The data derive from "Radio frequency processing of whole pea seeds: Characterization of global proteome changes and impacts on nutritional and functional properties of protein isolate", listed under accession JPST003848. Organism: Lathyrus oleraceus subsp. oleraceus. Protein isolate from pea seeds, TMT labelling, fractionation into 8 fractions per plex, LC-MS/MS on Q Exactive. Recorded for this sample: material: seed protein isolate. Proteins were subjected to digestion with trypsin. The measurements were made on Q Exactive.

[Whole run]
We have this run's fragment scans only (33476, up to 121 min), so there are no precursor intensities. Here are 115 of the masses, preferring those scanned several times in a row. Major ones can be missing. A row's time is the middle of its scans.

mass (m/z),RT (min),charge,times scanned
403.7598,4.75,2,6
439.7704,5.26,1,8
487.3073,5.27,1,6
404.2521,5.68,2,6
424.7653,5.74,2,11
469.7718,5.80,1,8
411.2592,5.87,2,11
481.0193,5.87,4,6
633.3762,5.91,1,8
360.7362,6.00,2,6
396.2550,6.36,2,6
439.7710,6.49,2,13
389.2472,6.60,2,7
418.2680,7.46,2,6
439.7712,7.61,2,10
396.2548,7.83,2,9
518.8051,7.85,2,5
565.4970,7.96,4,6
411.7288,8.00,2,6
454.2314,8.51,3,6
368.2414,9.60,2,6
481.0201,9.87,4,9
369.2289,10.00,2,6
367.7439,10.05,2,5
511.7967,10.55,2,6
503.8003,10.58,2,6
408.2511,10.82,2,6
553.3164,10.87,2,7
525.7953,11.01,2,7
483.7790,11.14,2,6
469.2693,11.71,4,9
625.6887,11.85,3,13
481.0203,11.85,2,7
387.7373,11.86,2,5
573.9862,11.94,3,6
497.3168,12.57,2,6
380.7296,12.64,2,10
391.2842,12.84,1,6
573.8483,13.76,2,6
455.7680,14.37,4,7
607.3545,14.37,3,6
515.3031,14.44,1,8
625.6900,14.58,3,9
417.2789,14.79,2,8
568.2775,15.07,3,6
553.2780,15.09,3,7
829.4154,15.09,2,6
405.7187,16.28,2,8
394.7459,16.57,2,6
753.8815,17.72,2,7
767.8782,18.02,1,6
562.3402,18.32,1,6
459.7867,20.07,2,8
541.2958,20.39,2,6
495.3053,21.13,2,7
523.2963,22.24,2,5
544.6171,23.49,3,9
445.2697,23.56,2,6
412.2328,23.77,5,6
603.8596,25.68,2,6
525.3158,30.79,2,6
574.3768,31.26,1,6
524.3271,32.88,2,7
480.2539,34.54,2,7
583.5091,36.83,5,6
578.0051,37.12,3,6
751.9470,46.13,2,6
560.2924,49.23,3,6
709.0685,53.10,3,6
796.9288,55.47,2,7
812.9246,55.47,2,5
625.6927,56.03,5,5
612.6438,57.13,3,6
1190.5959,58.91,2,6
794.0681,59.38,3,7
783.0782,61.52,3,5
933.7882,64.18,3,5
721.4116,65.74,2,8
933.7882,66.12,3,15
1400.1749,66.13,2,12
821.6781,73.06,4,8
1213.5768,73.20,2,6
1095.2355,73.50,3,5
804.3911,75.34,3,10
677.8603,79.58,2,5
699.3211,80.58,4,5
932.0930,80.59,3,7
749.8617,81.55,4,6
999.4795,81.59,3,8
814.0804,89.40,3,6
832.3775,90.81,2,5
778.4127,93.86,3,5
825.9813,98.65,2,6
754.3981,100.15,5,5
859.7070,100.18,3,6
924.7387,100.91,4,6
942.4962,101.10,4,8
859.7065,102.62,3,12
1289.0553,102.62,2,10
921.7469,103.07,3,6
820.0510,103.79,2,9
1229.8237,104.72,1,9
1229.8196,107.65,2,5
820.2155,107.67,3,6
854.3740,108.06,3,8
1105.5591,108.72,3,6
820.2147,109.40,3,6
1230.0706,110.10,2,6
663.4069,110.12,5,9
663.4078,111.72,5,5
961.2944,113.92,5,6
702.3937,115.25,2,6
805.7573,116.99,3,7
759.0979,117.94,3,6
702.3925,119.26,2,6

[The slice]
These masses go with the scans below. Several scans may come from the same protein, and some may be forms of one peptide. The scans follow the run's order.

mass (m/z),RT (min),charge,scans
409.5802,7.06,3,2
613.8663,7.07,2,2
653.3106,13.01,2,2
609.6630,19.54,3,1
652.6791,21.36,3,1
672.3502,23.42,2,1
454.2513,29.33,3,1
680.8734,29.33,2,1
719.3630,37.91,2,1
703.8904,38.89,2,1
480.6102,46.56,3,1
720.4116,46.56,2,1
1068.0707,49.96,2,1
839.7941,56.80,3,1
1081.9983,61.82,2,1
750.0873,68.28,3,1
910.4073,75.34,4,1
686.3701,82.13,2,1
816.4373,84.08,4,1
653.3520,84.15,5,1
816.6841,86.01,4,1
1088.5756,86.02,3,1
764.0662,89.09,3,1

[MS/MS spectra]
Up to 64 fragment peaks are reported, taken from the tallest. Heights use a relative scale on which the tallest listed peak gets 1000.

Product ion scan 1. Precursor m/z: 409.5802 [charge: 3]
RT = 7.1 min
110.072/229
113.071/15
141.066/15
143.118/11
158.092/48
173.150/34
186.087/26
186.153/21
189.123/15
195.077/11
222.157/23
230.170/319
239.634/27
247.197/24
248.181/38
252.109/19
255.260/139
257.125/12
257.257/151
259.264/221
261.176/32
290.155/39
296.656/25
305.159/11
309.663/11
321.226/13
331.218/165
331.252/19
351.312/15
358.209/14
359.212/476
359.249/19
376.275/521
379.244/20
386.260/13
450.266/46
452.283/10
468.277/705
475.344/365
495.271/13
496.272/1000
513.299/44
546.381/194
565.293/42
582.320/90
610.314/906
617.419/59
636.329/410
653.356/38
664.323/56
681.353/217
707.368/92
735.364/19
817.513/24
Marked peaks: y1 +K(tmt) (376.28), y2 +V (475.34), y3 +A (546.38), y4 +A (617.42), b1 +(tmt)-E (359.21), b2 +H (496.27), b3 +N (610.31), b4 +A (681.35), y1-NH3 (359.25), b2-H2O++ (239.63), b3-H2O++ (296.66), b4-NH3 (664.32), b5-NH3 (735.36), a1 (331.22), a2 (468.28), a3 (582.32), a4 (653.36), int NA-CO (158.09), int NA (186.09), int HN (252.11), int NAA (257.13), immonium H (110.07), whole tag (230.17)
Peptide call: (tmt)-EHNAAVK(tmt)
ID confidence: 0.99
Alternative assignments: none found

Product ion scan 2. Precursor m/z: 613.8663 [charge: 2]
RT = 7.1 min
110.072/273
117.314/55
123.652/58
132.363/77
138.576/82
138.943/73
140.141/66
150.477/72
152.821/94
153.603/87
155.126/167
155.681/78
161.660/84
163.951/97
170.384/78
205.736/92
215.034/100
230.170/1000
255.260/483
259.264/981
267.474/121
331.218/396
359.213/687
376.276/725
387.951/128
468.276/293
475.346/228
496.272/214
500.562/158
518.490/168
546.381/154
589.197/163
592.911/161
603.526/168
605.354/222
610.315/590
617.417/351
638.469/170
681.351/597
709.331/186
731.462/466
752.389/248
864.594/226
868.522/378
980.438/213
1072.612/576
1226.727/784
The same neutral mass as scan 1, at another charge and at about the same time. Shared peaks include scan 1's b1, b2, b3, b4, y1, y2, y3 and y4.
Marked peaks: y1 +K(tmt) (376.28), y2 +V (475.35), y3 +A (546.38), y4 +A (617.42), y5 +N (731.46), y6 +H (868.52), b1 +(tmt)-E (359.21), b2 +H (496.27), b3 +N (610.32), b4 +A (681.35), b5 +A (752.39), a1 (331.22), a2 (468.28), precursor-NH3++ (605.35), precursor (1226.73), immonium H (110.07), whole tag (230.17)
Peptide call: (tmt)-EHNAAVK(tmt)
ID confidence: 0.99
Alternative assignments: none found

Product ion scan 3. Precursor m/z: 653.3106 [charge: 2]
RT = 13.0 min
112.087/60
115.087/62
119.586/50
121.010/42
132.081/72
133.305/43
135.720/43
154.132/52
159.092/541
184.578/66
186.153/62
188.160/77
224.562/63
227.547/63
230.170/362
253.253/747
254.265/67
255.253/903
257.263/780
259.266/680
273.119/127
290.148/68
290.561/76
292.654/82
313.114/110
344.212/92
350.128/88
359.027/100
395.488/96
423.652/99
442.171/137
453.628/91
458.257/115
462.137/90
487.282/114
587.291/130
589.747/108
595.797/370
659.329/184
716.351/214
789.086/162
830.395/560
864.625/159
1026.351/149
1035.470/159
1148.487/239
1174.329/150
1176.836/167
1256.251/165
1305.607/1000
Marked peaks: y2 +RD (290.15), b2 +(tmt)-GG (344.21), b4 +GG (458.26), b7 +GSG (659.33), b8 +G (716.35), b9 +N (830.40), y2-NH3 (273.12), precursor (1305.61), immonium R-NH3 (112.09), immonium W (159.09), whole tag (230.17)
Peptide call: (tmt)-GGGGGSGGNWRD
ID confidence: 0.85
Alternative assignments: none of these - 0.15

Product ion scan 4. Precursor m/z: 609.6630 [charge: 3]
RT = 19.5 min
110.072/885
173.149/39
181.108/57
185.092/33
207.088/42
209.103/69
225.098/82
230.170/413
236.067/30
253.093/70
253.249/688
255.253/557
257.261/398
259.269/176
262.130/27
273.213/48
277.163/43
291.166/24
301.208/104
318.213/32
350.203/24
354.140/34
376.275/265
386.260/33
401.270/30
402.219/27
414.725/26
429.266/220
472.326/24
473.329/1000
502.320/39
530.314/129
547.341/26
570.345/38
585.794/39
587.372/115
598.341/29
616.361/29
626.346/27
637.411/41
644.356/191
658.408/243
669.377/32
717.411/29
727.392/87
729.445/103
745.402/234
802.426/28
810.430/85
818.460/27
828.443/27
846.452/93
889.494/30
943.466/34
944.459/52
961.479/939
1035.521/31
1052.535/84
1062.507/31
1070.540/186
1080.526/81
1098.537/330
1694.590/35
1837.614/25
Marked peaks: y1 +K(tmt) (376.28), y2 +P (473.33), y3 +N (587.37), y4 +A (658.41), y5 +A (729.45), b1 +(tmt)-A (301.21), b2 +Q (429.27), b3 +T (530.31), b4 +N (644.36), b5 +T (745.40), b6 +T (846.45), b7 +D (961.48), b8 +H (1098.54), y3-NH3 (570.35), b4-H2O (626.35), b5-H2O (727.39), b6-H2O (828.44), b7-H2O (943.47), b7-NH3 (944.46), b8-H2O (1080.53), a1 (273.21), a2 (401.27), a3 (502.32), a4 (616.36), a5 (717.41), a6 (818.46), a8 (1070.54), int HA-CO (181.11), int HA (209.10), int DH-CO (225.10), int DH (253.09), int TDH (354.14), immonium H (110.07), whole tag (230.17)
Peptide call: (tmt)-AQTNTTDHAANPK(tmt)
ID confidence: 0.99
Alternative assignments: none found

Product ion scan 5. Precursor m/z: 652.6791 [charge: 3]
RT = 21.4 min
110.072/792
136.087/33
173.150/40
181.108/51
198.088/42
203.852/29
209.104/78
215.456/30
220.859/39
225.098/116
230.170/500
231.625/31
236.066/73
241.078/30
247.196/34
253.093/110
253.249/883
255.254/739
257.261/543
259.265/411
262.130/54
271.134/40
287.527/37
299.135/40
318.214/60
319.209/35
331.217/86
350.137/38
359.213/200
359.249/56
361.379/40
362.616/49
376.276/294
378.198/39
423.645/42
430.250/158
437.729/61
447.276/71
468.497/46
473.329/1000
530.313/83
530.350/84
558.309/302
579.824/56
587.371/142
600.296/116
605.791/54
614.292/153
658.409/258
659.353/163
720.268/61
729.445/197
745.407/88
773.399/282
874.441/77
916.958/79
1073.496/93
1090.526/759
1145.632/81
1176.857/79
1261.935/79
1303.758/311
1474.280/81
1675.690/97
Against scan 4, the neutral mass is about 129.05 Da heavier. Shared peaks include scan 4's y1, y2, y3, y4 and y5. Moved by the same mass: that scan's b1 to 430.25 (b2 here), b2 to 558.31 (b3 here), b3 to 659.35 (b4 here), b4 to 773.40 (b5 here), b5 to 874.44 (b6 here).
Marked peaks: y1 +K(tmt) (376.28), y2 +P (473.33), y3 +N (587.37), y4 +A (658.41), y5 +A (729.45), b1 +(tmt)-E (359.21), b2 +A (430.25), b3 +Q (558.31), b4 +T (659.35), b5 +N (773.40), b6 +T (874.44), b8 +TD (1090.53), b9++ +H (614.29), y1-NH3 (359.25), b8-NH3 (1073.50), a1 (331.22), a3 (530.31), a5 (745.41), int HA-CO (181.11), int HA (209.10), int DH-CO (225.10), int DH (253.09), immonium H (110.07), whole tag (230.17)
Peptide call: (tmt)-EAQTNTTDHAANPK(tmt)
ID confidence: 0.99
Alternative assignments: none found

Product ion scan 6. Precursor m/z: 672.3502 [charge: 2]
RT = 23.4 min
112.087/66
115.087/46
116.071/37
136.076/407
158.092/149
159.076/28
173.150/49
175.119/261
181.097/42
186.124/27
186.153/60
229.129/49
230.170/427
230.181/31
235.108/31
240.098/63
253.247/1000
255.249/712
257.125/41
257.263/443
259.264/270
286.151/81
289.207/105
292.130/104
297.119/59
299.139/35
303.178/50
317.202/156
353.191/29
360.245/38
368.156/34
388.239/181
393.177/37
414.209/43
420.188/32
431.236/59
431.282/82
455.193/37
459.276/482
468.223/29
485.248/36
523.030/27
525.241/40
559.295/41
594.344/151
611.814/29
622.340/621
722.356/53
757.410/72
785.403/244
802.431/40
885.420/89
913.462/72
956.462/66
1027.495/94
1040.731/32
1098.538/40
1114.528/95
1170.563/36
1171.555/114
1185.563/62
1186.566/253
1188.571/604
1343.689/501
Marked peaks: y1 +R (175.12), y3 +GA (303.18), y4 +Q (431.24), y5 +Q (559.30), y6 +Y (722.36), y7 +Y (885.42), y8 +A (956.46), y9 +A (1027.50), b1 +(tmt)-S (317.20), b2 +A (388.24), b3 +A (459.28), b4 +Y (622.34), b5 +Y (785.40), b6 +Q (913.46), b8 +QG (1098.54), y1-NH3 (158.09), y2-NH3 (229.13), y3-NH3 (286.15), y4-NH3 (414.21), a1 (289.21), a2 (360.25), a3 (431.28), a4 (594.34), a5 (757.41), precursor (1343.69), int QGA (257.13), int YQQ (420.19), int YYQ (455.19), immonium R-NH3 (112.09), immonium Y (136.08), whole tag (230.17)
Peptide call: (tmt)-SAAYYQQGAR
ID confidence: 0.99
Alternative assignments: none found

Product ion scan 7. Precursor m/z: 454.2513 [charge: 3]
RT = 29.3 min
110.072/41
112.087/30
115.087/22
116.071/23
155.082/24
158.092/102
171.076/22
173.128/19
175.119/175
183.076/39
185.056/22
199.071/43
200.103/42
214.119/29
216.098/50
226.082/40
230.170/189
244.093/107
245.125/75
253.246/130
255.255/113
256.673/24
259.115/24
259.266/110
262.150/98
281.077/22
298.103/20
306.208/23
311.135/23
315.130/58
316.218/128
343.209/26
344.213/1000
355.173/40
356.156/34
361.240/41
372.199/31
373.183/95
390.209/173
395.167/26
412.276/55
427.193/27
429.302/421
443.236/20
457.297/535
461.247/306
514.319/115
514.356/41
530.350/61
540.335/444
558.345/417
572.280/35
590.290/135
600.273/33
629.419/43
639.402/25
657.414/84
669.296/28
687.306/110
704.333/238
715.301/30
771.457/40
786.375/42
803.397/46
Marked peaks: y1 +R (175.12), y2 +S (262.15), y3 +Q (390.21), y4 +A (461.25), y5 +E (590.29), y6 +N (704.33), y7 +V (803.40), b1 +(tmt)-N (344.21), b2 +I (457.30), b3 +T (558.35), b4 +V (657.41), b5 +N (771.46), y1-NH3 (158.09), y2-NH3 (245.13), y3-H2O (372.20), y3-NH3 (373.18), y4-H2O (443.24), y5-H2O (572.28), y6-NH3 (687.31), y7-NH3 (786.38), b3-H2O (540.34), b4-H2O (639.40), a1 (316.22), a2 (429.30), a3 (530.35), a4 (629.42), int AQ (200.10), int VN (214.12), int QS (216.10), int NE-H2O (226.08), int NE (244.09), int NEA (315.13), immonium R-NH3 (112.09), whole tag (230.17)
Peptide call: (tmt)-NITVNEAQSR
ID confidence: 0.99
Alternative assignments: none found

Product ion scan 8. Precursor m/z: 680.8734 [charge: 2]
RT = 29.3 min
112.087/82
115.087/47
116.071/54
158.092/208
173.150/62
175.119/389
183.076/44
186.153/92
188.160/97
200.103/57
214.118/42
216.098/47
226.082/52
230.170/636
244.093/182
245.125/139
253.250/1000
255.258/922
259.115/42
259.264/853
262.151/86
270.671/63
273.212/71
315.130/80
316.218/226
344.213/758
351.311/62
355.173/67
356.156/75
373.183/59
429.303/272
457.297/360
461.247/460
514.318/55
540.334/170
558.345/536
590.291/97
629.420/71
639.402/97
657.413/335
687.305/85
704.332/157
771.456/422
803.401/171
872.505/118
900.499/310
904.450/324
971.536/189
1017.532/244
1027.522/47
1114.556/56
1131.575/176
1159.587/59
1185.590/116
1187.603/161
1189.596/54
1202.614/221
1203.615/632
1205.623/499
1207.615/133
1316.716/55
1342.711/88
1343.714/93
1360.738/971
Same neutral mass as scan 7, in a different charge state and at about the same time. Shared peaks include scan 7's b4, b5, y1, y2, y4, y5, y6 and y7.
Marked peaks: y1 +R (175.12), y2 +S (262.15), y4 +AQ (461.25), y5 +E (590.29), y6 +N (704.33), y7 +V (803.40), y8 +T (904.45), y9 +I (1017.53), b1 +(tmt)-N (344.21), b2 +I (457.30), b3 +T (558.35), b4 +V (657.41), b5 +N (771.46), b6 +E (900.50), b7 +A (971.54), y1-NH3 (158.09), y2-NH3 (245.13), y3-NH3 (373.18), y6-NH3 (687.31), b3-H2O (540.33), b4-H2O (639.40), a1 (316.22), a2 (429.30), a4 (629.42), a6 (872.51), precursor (1360.74), int AQ (200.10), int VN (214.12), int QS (216.10), int NE-H2O (226.08), int NE (244.09), int NEA (315.13), immonium R-NH3 (112.09), whole tag (230.17)
Peptide call: (tmt)-NITVNEAQSR
ID confidence: 0.99
Alternative assignments: none found

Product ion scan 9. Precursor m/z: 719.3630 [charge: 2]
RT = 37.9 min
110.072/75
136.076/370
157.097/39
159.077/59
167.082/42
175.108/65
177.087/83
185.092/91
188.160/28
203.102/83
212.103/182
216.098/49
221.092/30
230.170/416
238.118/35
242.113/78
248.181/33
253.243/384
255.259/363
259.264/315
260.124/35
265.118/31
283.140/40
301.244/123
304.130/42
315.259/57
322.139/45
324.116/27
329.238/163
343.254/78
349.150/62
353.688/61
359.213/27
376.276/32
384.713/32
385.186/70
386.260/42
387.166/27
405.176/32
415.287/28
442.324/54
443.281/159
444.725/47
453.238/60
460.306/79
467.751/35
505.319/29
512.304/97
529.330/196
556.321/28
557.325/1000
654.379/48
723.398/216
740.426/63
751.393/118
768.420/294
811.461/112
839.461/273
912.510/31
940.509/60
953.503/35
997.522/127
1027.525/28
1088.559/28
Marked peaks: y2 +TG (177.09), b1 +(tmt)-V (329.24), b2 +G (386.26), b3 +G (443.28), b4 +N (557.33), b5 +P (654.38), b6 +N (768.42), b7 +A (839.46), b8 +T (940.51), b9 +G (997.52), y2-H2O (159.08), y3-H2O (260.12), b6-NH3 (751.39), a1 (301.24), a3 (415.29), a4 (529.33), a6 (740.43), a7 (811.46), a8 (912.51), int TT-CO (175.11), int TT-H2O (185.09), int TT (203.10), int NP (212.10), int GY (221.09), int YT (265.12), int PNA (283.14), int TGY-H2O (304.13), int TGY (322.14), immonium Y (136.08), whole tag (230.17)
Peptide call: (tmt)-VGGNPNATGYTTG
ID confidence: 0.99
Alternative assignments: none found

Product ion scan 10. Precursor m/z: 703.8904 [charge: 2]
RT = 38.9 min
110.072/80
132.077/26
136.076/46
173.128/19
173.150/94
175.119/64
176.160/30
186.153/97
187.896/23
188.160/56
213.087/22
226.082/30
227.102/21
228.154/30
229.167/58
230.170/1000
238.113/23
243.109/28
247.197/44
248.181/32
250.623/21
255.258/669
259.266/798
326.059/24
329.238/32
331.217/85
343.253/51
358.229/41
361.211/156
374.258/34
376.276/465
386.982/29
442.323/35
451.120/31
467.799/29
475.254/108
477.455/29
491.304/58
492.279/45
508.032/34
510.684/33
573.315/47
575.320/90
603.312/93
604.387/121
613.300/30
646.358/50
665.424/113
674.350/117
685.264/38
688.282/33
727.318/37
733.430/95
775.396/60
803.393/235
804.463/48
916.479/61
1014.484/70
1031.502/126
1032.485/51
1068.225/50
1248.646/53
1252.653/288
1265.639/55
Marked peaks: y1 +K(tmt) (376.28), y2 +D (491.30), y3 +L (604.39), y4 +E (733.43), y5 +A (804.46), b1 +(tmt)-M (361.21), b2 +N (475.25), b3 +Q (603.31), b4 +A (674.35), b5 +E (803.39), b6 +L (916.48), b7 +D (1031.50), b7-NH3 (1014.48), a3 (575.32), a4 (646.36), a5 (775.40), whole tag (230.17)
Peptide call: (tmt)-MNQAELDK(tmt)
ID confidence: 0.99
Alternative assignments: none found

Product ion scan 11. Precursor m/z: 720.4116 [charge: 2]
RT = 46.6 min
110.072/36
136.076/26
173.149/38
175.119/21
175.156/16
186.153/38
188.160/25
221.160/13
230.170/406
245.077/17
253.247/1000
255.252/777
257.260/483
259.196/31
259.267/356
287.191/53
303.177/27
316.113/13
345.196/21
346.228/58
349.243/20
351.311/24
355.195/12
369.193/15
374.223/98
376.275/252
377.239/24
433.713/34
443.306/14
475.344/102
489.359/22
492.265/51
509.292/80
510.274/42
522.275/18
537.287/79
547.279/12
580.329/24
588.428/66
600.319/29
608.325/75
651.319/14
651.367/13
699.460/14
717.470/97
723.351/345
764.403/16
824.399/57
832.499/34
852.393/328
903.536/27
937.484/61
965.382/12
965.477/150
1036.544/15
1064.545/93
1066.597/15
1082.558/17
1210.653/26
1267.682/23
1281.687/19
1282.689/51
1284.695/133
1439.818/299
Marked peaks: y1 +K(tmt) (376.28), y2 +V (475.34), y3 +L (588.43), y4 +E (717.47), y5 +D (832.50), y6 +A (903.54), y7 +Y (1066.60), b1 +(tmt)-G (287.19), b2 +S (374.22), b3 +Y (537.29), b4 +A (608.33), b5 +D (723.35), b6 +E (852.39), b7 +L (965.48), b8 +V (1064.55), y4-H2O (699.46), a1 (259.20), a2 (346.23), a3 (509.29), a4 (580.33), a6 (824.40), a7 (937.48), a8 (1036.54), precursor (1439.82), int ADE (316.11), immonium Y (136.08), whole tag (230.17)
Peptide call: (tmt)-GSYADELVK(tmt)
ID confidence: 0.99
Alternative assignments: none found

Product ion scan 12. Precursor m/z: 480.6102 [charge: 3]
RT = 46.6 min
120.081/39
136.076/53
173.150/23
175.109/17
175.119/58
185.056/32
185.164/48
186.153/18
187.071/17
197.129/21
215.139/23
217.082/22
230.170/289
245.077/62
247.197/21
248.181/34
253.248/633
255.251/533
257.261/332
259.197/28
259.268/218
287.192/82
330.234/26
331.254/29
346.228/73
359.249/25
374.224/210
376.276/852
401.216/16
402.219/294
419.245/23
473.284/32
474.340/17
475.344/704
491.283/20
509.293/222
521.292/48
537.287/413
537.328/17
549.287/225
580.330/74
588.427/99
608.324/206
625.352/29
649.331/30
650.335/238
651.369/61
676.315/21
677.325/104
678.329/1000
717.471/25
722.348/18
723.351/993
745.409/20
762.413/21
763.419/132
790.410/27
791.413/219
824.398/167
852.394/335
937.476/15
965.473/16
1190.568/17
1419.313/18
The same neutral mass as scan 11, in a different charge state and at about the same time. The peaks in common include scan 11's b4, b5, b6, b7, y1, y2, y3 and y4.
Marked peaks: y1 +K(tmt) (376.28), y2 +V (475.34), y3 +L (588.43), y4 +E (717.47), b1 +(tmt)-G (287.19), b2 +S (374.22), b3 +Y (537.29), b4 +A (608.32), b5 +D (723.35), b6 +E (852.39), b7 +L (965.47), y1-NH3 (359.25), a1 (259.20), a2 (346.23), a3 (509.29), a4 (580.33), a6 (824.40), int AD (187.07), int DE-CO (217.08), int DE (245.08), immonium Y (136.08), whole tag (230.17)
Peptide call: (tmt)-GSYADELVK(tmt)
ID confidence: 0.99
Alternative assignments: none found

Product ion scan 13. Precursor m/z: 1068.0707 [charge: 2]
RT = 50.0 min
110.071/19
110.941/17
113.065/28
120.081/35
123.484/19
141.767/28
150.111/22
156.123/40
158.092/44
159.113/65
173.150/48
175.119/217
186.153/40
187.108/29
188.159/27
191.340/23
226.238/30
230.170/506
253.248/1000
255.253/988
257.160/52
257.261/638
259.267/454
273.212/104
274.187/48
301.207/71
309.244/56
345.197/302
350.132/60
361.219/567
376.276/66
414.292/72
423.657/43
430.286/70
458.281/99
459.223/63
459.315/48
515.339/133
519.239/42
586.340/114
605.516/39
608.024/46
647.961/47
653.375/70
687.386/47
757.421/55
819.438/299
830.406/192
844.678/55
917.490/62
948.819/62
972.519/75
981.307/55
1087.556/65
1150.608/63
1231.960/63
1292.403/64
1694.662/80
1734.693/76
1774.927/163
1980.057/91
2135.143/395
Marked peaks: y1 +R (175.12), y2 +V (274.19), y3 +S (361.22), y7 (819.44), y9++ +K(tmt)E (653.38), b1 +(tmt)-D (345.20), b2 +L (458.28), b3 +Q (586.34), b5 +ED (830.41), b11 (1774.93), y1-NH3 (158.09), y2-NH3 (257.16), y4-NH3 (459.22), a2 (430.29), precursor (2135.14), int FDS (350.13), immonium F (120.08), whole tag (230.17)
Peptide call: (tmt)-DLQEDK(tmt)EPVFDSVR
ID confidence: 0.99
Alternative assignments: none found

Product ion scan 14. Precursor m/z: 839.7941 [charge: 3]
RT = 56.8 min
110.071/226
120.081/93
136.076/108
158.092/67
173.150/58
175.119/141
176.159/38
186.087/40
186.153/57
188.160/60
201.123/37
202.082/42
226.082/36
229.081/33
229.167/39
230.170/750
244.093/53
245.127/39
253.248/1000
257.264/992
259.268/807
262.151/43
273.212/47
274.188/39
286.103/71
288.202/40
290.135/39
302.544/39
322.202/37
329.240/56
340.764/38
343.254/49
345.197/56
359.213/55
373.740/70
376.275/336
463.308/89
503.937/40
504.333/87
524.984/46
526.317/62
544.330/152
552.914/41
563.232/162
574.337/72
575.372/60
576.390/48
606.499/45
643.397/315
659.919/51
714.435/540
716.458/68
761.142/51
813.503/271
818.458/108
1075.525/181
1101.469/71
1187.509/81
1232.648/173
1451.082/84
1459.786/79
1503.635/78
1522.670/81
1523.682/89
Marked peaks: y1 +K(tmt) (376.28), y2 +Q (504.33), y3 +A (575.37), y5 +NE (818.46), b1 +(tmt)-V (329.24), b4 +AGS (544.33), b5 +V (643.40), b6 +A (714.44), b7 +V (813.50), b4-H2O (526.32), whole tag (230.17)
Peptide call: (tmt)-VAGSVAVANSDEASLVNEAQK(tmt)
ID confidence: 0.90
Alternative assignments: none found

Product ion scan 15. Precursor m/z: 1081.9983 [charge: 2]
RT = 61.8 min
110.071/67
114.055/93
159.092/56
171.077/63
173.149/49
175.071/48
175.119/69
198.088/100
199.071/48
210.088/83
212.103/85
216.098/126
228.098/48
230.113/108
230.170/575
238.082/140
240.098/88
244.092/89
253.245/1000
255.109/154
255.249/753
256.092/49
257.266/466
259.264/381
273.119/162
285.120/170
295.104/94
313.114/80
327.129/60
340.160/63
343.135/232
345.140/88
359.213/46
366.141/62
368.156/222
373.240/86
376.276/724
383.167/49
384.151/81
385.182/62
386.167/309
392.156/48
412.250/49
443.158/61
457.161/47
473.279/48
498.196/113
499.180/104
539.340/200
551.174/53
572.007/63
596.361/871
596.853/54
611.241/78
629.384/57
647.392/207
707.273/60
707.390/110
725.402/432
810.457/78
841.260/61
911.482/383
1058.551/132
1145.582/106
Marked peaks: y1 +K(tmt) (376.28), y2 +Y (539.34), y3 +G (596.36), y4 +E (725.40), y5 +W (911.48), y6 +F (1058.55), y7 +S (1145.58), b1 +(ac)-A (114.06), b2 +G (171.08), b3 +N (285.12), b4 +T (386.17), y4-H2O (707.39), b4-H2O (368.16), b6-H2O (611.24), int GNT-H2O (255.11), int GNT (273.12), int TQD-H2O (327.13), int TQD (345.14), immonium W (159.09), whole tag (230.17)
Peptide call: (ac)-AGNTQDSSSQSFWEGYK(tmt)
ID confidence: 0.99
Alternative assignments: none found

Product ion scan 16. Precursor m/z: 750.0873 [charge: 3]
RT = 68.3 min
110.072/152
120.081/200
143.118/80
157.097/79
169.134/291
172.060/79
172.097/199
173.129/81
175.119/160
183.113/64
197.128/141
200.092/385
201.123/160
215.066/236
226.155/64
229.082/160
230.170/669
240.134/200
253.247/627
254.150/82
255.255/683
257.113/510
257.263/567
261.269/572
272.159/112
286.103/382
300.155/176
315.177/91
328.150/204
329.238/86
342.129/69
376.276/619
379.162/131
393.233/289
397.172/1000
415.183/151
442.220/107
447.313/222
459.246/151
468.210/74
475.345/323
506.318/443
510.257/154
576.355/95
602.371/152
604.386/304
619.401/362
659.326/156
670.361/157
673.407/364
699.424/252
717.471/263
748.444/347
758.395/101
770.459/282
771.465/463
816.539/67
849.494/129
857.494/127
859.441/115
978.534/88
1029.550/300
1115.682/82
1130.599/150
Marked peaks: y1 +K(tmt) (376.28), y2 +V (475.35), y3 +E (604.39), y4 +L (717.47), y5 +V (816.54), b1 +(tmt)-Y (393.23), b2 +L (506.32), b3 +I (619.40), b4 +E (748.44), b5 +T (849.49), b6 +E (978.53), int GPV (254.15), whole tag (230.17)
Peptide call: (tmt)-YLIETEENGGPVLEVK(tmt)
ID confidence: 0.99
Alternative assignments: none found

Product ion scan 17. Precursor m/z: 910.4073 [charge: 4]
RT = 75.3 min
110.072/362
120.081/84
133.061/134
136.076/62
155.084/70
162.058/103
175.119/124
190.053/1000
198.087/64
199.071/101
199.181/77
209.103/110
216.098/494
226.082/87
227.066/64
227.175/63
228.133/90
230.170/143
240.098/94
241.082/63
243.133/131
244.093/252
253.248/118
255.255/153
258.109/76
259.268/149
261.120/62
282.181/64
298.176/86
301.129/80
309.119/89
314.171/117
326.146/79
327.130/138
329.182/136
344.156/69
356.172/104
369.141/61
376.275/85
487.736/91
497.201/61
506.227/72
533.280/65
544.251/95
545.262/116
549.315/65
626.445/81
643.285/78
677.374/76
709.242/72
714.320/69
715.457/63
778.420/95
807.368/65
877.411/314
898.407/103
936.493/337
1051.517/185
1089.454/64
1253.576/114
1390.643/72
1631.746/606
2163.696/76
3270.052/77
Marked peaks: y1 +R (175.12), y4 +FLN (549.32), y5 +Q (677.37), y6 +T (778.42), y8 +SA (936.49), y9 +D (1051.52), y11 +SD (1253.58), y12 +H (1390.64), y15 +PGS (1631.75), b1 +(ac)-M(ox) (190.05), y15-H2O++ (807.37), b2-CH4SO (241.08), b3-CH4SO (369.14), b4-CH4SO (497.20), a1 (162.06), int LEA (314.17), int QQS-H2O (326.15), int SQL (329.18), int QQS (344.16), int FAH (356.17), immonium H (110.07), immonium F (120.08), immonium Y (136.08)
Peptide call: (ac)-M(ox)DQQSQLLEAATDFAHYPGSHSDDSATQFLNR
ID confidence: 0.90
Alternative assignments: none found

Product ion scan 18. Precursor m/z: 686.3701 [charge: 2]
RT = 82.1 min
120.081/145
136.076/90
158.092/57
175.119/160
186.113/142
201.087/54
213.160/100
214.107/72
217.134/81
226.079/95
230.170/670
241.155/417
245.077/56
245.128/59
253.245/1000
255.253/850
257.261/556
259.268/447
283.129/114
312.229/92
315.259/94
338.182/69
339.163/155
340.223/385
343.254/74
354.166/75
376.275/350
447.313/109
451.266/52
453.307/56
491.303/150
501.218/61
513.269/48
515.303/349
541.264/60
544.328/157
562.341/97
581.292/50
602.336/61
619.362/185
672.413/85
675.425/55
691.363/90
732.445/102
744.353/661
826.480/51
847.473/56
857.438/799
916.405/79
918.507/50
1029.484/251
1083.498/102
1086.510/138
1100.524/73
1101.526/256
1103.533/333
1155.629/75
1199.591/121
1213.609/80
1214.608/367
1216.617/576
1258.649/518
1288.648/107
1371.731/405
Marked peaks: nothing assigned
Peptide call: no reliable match

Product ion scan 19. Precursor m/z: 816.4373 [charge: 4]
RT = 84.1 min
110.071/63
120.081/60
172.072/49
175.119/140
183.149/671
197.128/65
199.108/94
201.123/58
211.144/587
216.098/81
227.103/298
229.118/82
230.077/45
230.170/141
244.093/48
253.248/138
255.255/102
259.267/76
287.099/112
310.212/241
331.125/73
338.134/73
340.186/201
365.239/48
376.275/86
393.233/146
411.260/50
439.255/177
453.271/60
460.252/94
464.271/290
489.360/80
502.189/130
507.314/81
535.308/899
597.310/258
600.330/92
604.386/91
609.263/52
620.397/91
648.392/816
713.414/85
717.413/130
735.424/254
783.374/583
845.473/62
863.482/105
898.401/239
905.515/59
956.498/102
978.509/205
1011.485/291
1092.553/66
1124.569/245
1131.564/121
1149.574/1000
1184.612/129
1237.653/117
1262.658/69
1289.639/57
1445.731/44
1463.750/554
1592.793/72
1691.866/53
Marked peaks: y1 +R (175.12), y4 +GID (460.25), y5 +H (597.31), y7 +GE (783.37), y8 +D (898.40), y9 +L (1011.49), y10 +L (1124.57), y11 +I (1237.65), y13 +PE (1463.75), y14 +E (1592.79), y15 +V (1691.87), b1 +(tmt)-Y (393.23), b2 +A (464.27), b3 +A (535.31), b4 +I (648.39), b5 +S (735.42), b6 +Q (863.48), b7 +D (978.51), b8 +N (1092.55), b9 +G (1149.57), b10 +L (1262.66), y13-H2O (1445.73), b5-H2O (717.41), b6-H2O (845.47), b9-H2O (1131.56), a1 (365.24), a3 (507.31), a4 (620.40), int NG (172.07), int PI-CO (183.15), int VP (197.13), int EP-CO (199.11), int IS (201.12), int PI (211.14), int SQ (216.10), int EP (227.10), int VE (229.12), int DN (230.08), int QD (244.09), int DNG (287.10), int LVP (310.21), int SQD (331.13), int PEI (340.19), int PIVE (439.26), int PEIL (453.27), immonium H (110.07), whole tag (230.17)
Peptide call: (tmt)-YAAISQDNGLVPIVEPEILLDGEHGIDR
ID confidence: 0.99
Alternative assignments: none found

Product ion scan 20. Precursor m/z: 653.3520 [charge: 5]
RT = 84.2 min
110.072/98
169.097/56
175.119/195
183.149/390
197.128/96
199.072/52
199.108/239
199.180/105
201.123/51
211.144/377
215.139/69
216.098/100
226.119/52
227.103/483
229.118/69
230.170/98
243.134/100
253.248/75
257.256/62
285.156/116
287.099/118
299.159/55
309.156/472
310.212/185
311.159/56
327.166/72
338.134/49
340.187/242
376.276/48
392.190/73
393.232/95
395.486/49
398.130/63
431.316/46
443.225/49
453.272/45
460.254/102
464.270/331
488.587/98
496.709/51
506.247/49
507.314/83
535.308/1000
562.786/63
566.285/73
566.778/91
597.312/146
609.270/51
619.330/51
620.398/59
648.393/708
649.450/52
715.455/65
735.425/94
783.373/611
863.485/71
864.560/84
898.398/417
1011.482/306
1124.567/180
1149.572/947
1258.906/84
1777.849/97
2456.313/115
The same neutral mass as scan 19, at another charge and at about the same time. Shared peaks include that scan's b9, y1, y4, y5, y7, y8, y9 and y10.
Marked peaks: y1 +R (175.12), y4 +GID (460.25), y5 +H (597.31), y5++ (299.16), y7 +GE (783.37), y7++ (392.19), y8 +D (898.40), y9 +L (1011.48), y9++ (506.25), y10 +L (1124.57), y10++ (562.79), y11++ +I (619.33), y13+++ +PE (488.59), b1 +(tmt)-Y (393.23), b2 +A (464.27), b3 +A (535.31), b4 +I (648.39), b5 +S (735.43), b6 +Q (863.49), b9 +DNG (1149.57), y4-NH3 (443.23), a3 (507.31), a4 (620.40), int PI-CO (183.15), int VP (197.13), int EP-CO (199.11), int IS (201.12), int PI (211.14), int EI-CO (215.14), int SQ (216.10), int EP (227.10), int VE (229.12), int EI (243.13), int NGL (285.16), int DNG (287.10), int LVP (310.21), int PEI (340.19), int PEIL (453.27), immonium H (110.07), whole tag (230.17)
Peptide call: (tmt)-YAAISQDNGLVPIVEPEILLDGEHGIDR
ID confidence: 0.99
Alternative assignments: none found

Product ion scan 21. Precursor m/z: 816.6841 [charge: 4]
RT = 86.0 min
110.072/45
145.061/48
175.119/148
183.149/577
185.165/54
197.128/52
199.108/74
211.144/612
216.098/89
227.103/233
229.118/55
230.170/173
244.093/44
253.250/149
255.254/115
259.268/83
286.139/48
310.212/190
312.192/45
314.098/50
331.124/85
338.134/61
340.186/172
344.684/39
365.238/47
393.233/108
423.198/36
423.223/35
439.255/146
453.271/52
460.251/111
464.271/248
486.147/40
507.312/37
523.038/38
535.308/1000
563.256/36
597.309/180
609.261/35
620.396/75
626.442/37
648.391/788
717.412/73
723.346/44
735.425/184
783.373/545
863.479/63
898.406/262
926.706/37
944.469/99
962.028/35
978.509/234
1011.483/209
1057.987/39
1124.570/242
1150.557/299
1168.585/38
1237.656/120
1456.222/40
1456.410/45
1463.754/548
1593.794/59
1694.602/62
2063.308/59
Compared with scan 20, the neutral mass is about 0.98 Da heavier. Shared peaks include scan 20's b6, y1, y4, y5, y7, y8, y9 and y10. Shifted by that mass: that scan's b9 to 1150.56.
Marked peaks: y1 +R (175.12), y4 +GID (460.25), y5 +H (597.31), y7 +GE (783.37), y8 +D (898.41), y9 +L (1011.48), y10 +L (1124.57), y11 +I (1237.66), y13 +PE (1463.75), b1 +(tmt)-Y (393.23), b2 +A (464.27), b3 +A (535.31), b4 +I (648.39), b5 +S (735.43), b6 +Q (863.48), b7 +D (978.51), b9 +N(deam)G (1150.56), b5-H2O (717.41), a1 (365.24), a3 (507.31), a4 (620.40), int PI-CO (183.15), int VP (197.13), int EP-CO (199.11), int PI (211.14), int SQ (216.10), int EP (227.10), int VE (229.12), int QD (244.09), int N(deam)GL (286.14), int LVP (310.21), int SQD (331.12), int PEI (340.19), int HGID (423.20), int PIVE (439.26), int PEIL (453.27), immonium H (110.07), whole tag (230.17)
Peptide call: (tmt)-YAAISQDN(deam)GLVPIVEPEILLDGEHGIDR
ID confidence: 0.90
Alternative assignments: none found

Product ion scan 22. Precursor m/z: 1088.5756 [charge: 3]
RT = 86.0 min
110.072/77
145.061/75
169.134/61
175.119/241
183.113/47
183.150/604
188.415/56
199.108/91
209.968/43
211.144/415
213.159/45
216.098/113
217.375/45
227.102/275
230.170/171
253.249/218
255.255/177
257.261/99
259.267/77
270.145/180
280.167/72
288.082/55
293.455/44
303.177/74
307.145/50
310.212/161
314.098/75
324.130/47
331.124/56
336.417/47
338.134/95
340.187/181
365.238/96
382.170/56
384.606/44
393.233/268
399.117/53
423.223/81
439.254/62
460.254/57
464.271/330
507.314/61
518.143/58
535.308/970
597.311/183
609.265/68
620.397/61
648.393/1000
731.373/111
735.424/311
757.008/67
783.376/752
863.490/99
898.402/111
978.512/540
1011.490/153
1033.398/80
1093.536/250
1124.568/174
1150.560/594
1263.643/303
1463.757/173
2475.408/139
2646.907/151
Same neutral mass as scan 21, at another charge and at about the same time. The peaks in common include scan 21's y1, y4, y5, y7, y8, y9, y10 and y13.
Marked peaks: y1 +R (175.12), y4 +GID (460.25), y5 +H (597.31), y7 +GE (783.38), y8 +D (898.40), y9 +L (1011.49), y10 +L (1124.57), y13 +PEI (1463.76), b1 +(tmt)-Y (393.23), b2 +A (464.27), b3 +A (535.31), b4 +I (648.39), b5 +S (735.42), b6 +Q (863.49), b7 +D (978.51), b8 +N(deam) (1093.54), b9 +G (1150.56), b10 +L (1263.64), a1 (365.24), a3 (507.31), a4 (620.40), int PI-CO (183.15), int EP-CO (199.11), int PI (211.14), int LV (213.16), int SQ (216.10), int EP (227.10), int DN(deam)G (288.08), int LVP (310.21), int GEH (324.13), int SQD (331.12), int PEI (340.19), int PIVE (439.25), immonium H (110.07), whole tag (230.17)
Peptide call: (tmt)-YAAISQDN(deam)GLVPIVEPEILLDGEHGIDR
ID confidence: 0.99
Alternative assignments: none found

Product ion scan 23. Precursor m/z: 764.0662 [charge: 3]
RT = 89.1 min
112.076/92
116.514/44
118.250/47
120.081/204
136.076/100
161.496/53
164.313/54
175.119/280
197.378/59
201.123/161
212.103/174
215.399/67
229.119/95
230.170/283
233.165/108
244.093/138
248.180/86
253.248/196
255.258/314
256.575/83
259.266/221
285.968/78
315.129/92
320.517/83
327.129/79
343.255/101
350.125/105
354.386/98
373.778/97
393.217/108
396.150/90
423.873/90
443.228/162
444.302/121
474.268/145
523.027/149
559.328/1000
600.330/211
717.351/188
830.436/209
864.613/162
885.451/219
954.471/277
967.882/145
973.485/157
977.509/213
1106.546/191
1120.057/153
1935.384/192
Marked peaks: y1 +R (175.12), y4 +AVE (474.27), y6 +NE (717.35), y7 +I (830.44), y8 +F (977.51), y9 +E (1106.55), b1 +(tmt)-I (343.26), b2 +T (444.30), b3 +D (559.33), b6 +PND (885.45), b7-H2O (954.47), int SL (201.12), int PN (212.10), int VE (229.12), int NE (244.09), int NEA (315.13), int DPN (327.13), immonium F (120.08), whole tag (230.17)
Peptide call: (tmt)-ITDPNDSLVEFINEAVER
ID confidence: 0.99
Alternative assignments: none found

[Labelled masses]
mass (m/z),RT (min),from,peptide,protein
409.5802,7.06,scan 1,(tmt)-EHNAAVK(tmt),Uncharacterized protein (A0A9D4XUM7)
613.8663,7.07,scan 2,(tmt)-EHNAAVK(tmt),Uncharacterized protein (A0A9D4XUM7)
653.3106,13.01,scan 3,(tmt)-GGGGGSGGNWRD,RRM domain-containing protein (A0A9D4VTL5)
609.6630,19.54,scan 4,(tmt)-AQTNTTDHAANPK(tmt),argininosuccinate lyase (A0A9D5AG87)
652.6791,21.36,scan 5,(tmt)-EAQTNTTDHAANPK(tmt),argininosuccinate lyase (A0A9D5AG87)
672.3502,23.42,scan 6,(tmt)-SAAYYQQGAR,"Fructose-bisphosphate aldolase 1, chloroplastic (Q01516)"
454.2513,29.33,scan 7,(tmt)-NITVNEAQSR,RRM domain-containing protein (A0A9D4VTL5)
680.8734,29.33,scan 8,(tmt)-NITVNEAQSR,RRM domain-containing protein (A0A9D4VTL5)
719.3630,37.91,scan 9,(tmt)-VGGNPNATGYTTG,Uncharacterized protein (A0A9D4XUM7)
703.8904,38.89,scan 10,(tmt)-MNQAELDK(tmt),Uncharacterized protein (A0A9D4XUM7)
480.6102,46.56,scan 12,(tmt)-GSYADELVK(tmt),"Fructose-bisphosphate aldolase 1, chloroplastic (Q01516)"
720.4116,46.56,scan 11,(tmt)-GSYADELVK(tmt),"Fructose-bisphosphate aldolase 1, chloroplastic (Q01516)"
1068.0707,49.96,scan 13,(tmt)-DLQEDK(tmt)EPVFDSVR,argininosuccinate lyase (A0A9D5AG87)
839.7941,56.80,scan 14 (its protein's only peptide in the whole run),(tmt)-VAGSVAVANSDEASLVNEAQK(tmt),CUE domain-containing protein (A0A9D4WMA3) (rests on one peptide)
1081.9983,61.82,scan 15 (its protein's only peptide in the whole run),(ac)-AGNTQDSSSQSFWEGYK(tmt),"Variant 2, succinate dehydrogenase (A0A9D4VQX5) (rests on one peptide)"
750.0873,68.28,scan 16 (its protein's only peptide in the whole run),(tmt)-YLIETEENGGPVLEVK(tmt),"Methylcrotonoyl-CoA carboxylase subunit alpha, mitochondrial (A0A9D4W4W3) (rests on one peptide)"
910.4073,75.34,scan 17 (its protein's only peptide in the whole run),(ac)-M(ox)DQQSQLLEAATDFAHYPGSHSDDSATQFLNR,ARM repeat superfamily protein (A0A9D4VX26) (rests on one peptide)
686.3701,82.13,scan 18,unknown,-
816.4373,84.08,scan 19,(tmt)-YAAISQDNGLVPIVEPEILLDGEHGIDR,"Fructose-bisphosphate aldolase 1, chloroplastic (Q01516)"
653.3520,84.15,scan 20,(tmt)-YAAISQDNGLVPIVEPEILLDGEHGIDR,"Fructose-bisphosphate aldolase 1, chloroplastic (Q01516)"
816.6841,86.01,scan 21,(tmt)-YAAISQDN(deam)GLVPIVEPEILLDGEHGIDR,"Fructose-bisphosphate aldolase 1, chloroplastic (Q01516)"
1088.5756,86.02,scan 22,(tmt)-YAAISQDN(deam)GLVPIVEPEILLDGEHGIDR,"Fructose-bisphosphate aldolase 1, chloroplastic (Q01516)"
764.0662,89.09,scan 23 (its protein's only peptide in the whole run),(tmt)-ITDPNDSLVEFINEAVER,Glycosyltransferase (A0A9D5GVK0) (rests on one peptide)

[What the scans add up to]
- Scans 1, 2, 9 and 10: 3 peptides of Uncharacterized protein (KIW84_032351, A0A9D4XUM7). These scans cover residues 79-86, 91-97 and 194-206 of its 210 residues.
- Scans 3, 7 and 8: 2 peptides of RRM domain-containing protein (KIW84_074271, A0A9D4VTL5). These scans cover residues 98-107 and 210-221 of its 221 residues.
- Scans 4, 5 and 13: 3 peptides of argininosuccinate lyase (KIW84_051596, A0A9D5AG87). These scans cover residues 61-74 and 394-407 of its 533 residues.
- Scans 6, 11, 12, 19, 20, 21 and 22: 3 peptides of Fructose-bisphosphate aldolase 1, chloroplastic (Q01516). These scans cover residues 7-15, 131-140 and 169-196 of its 356 residues.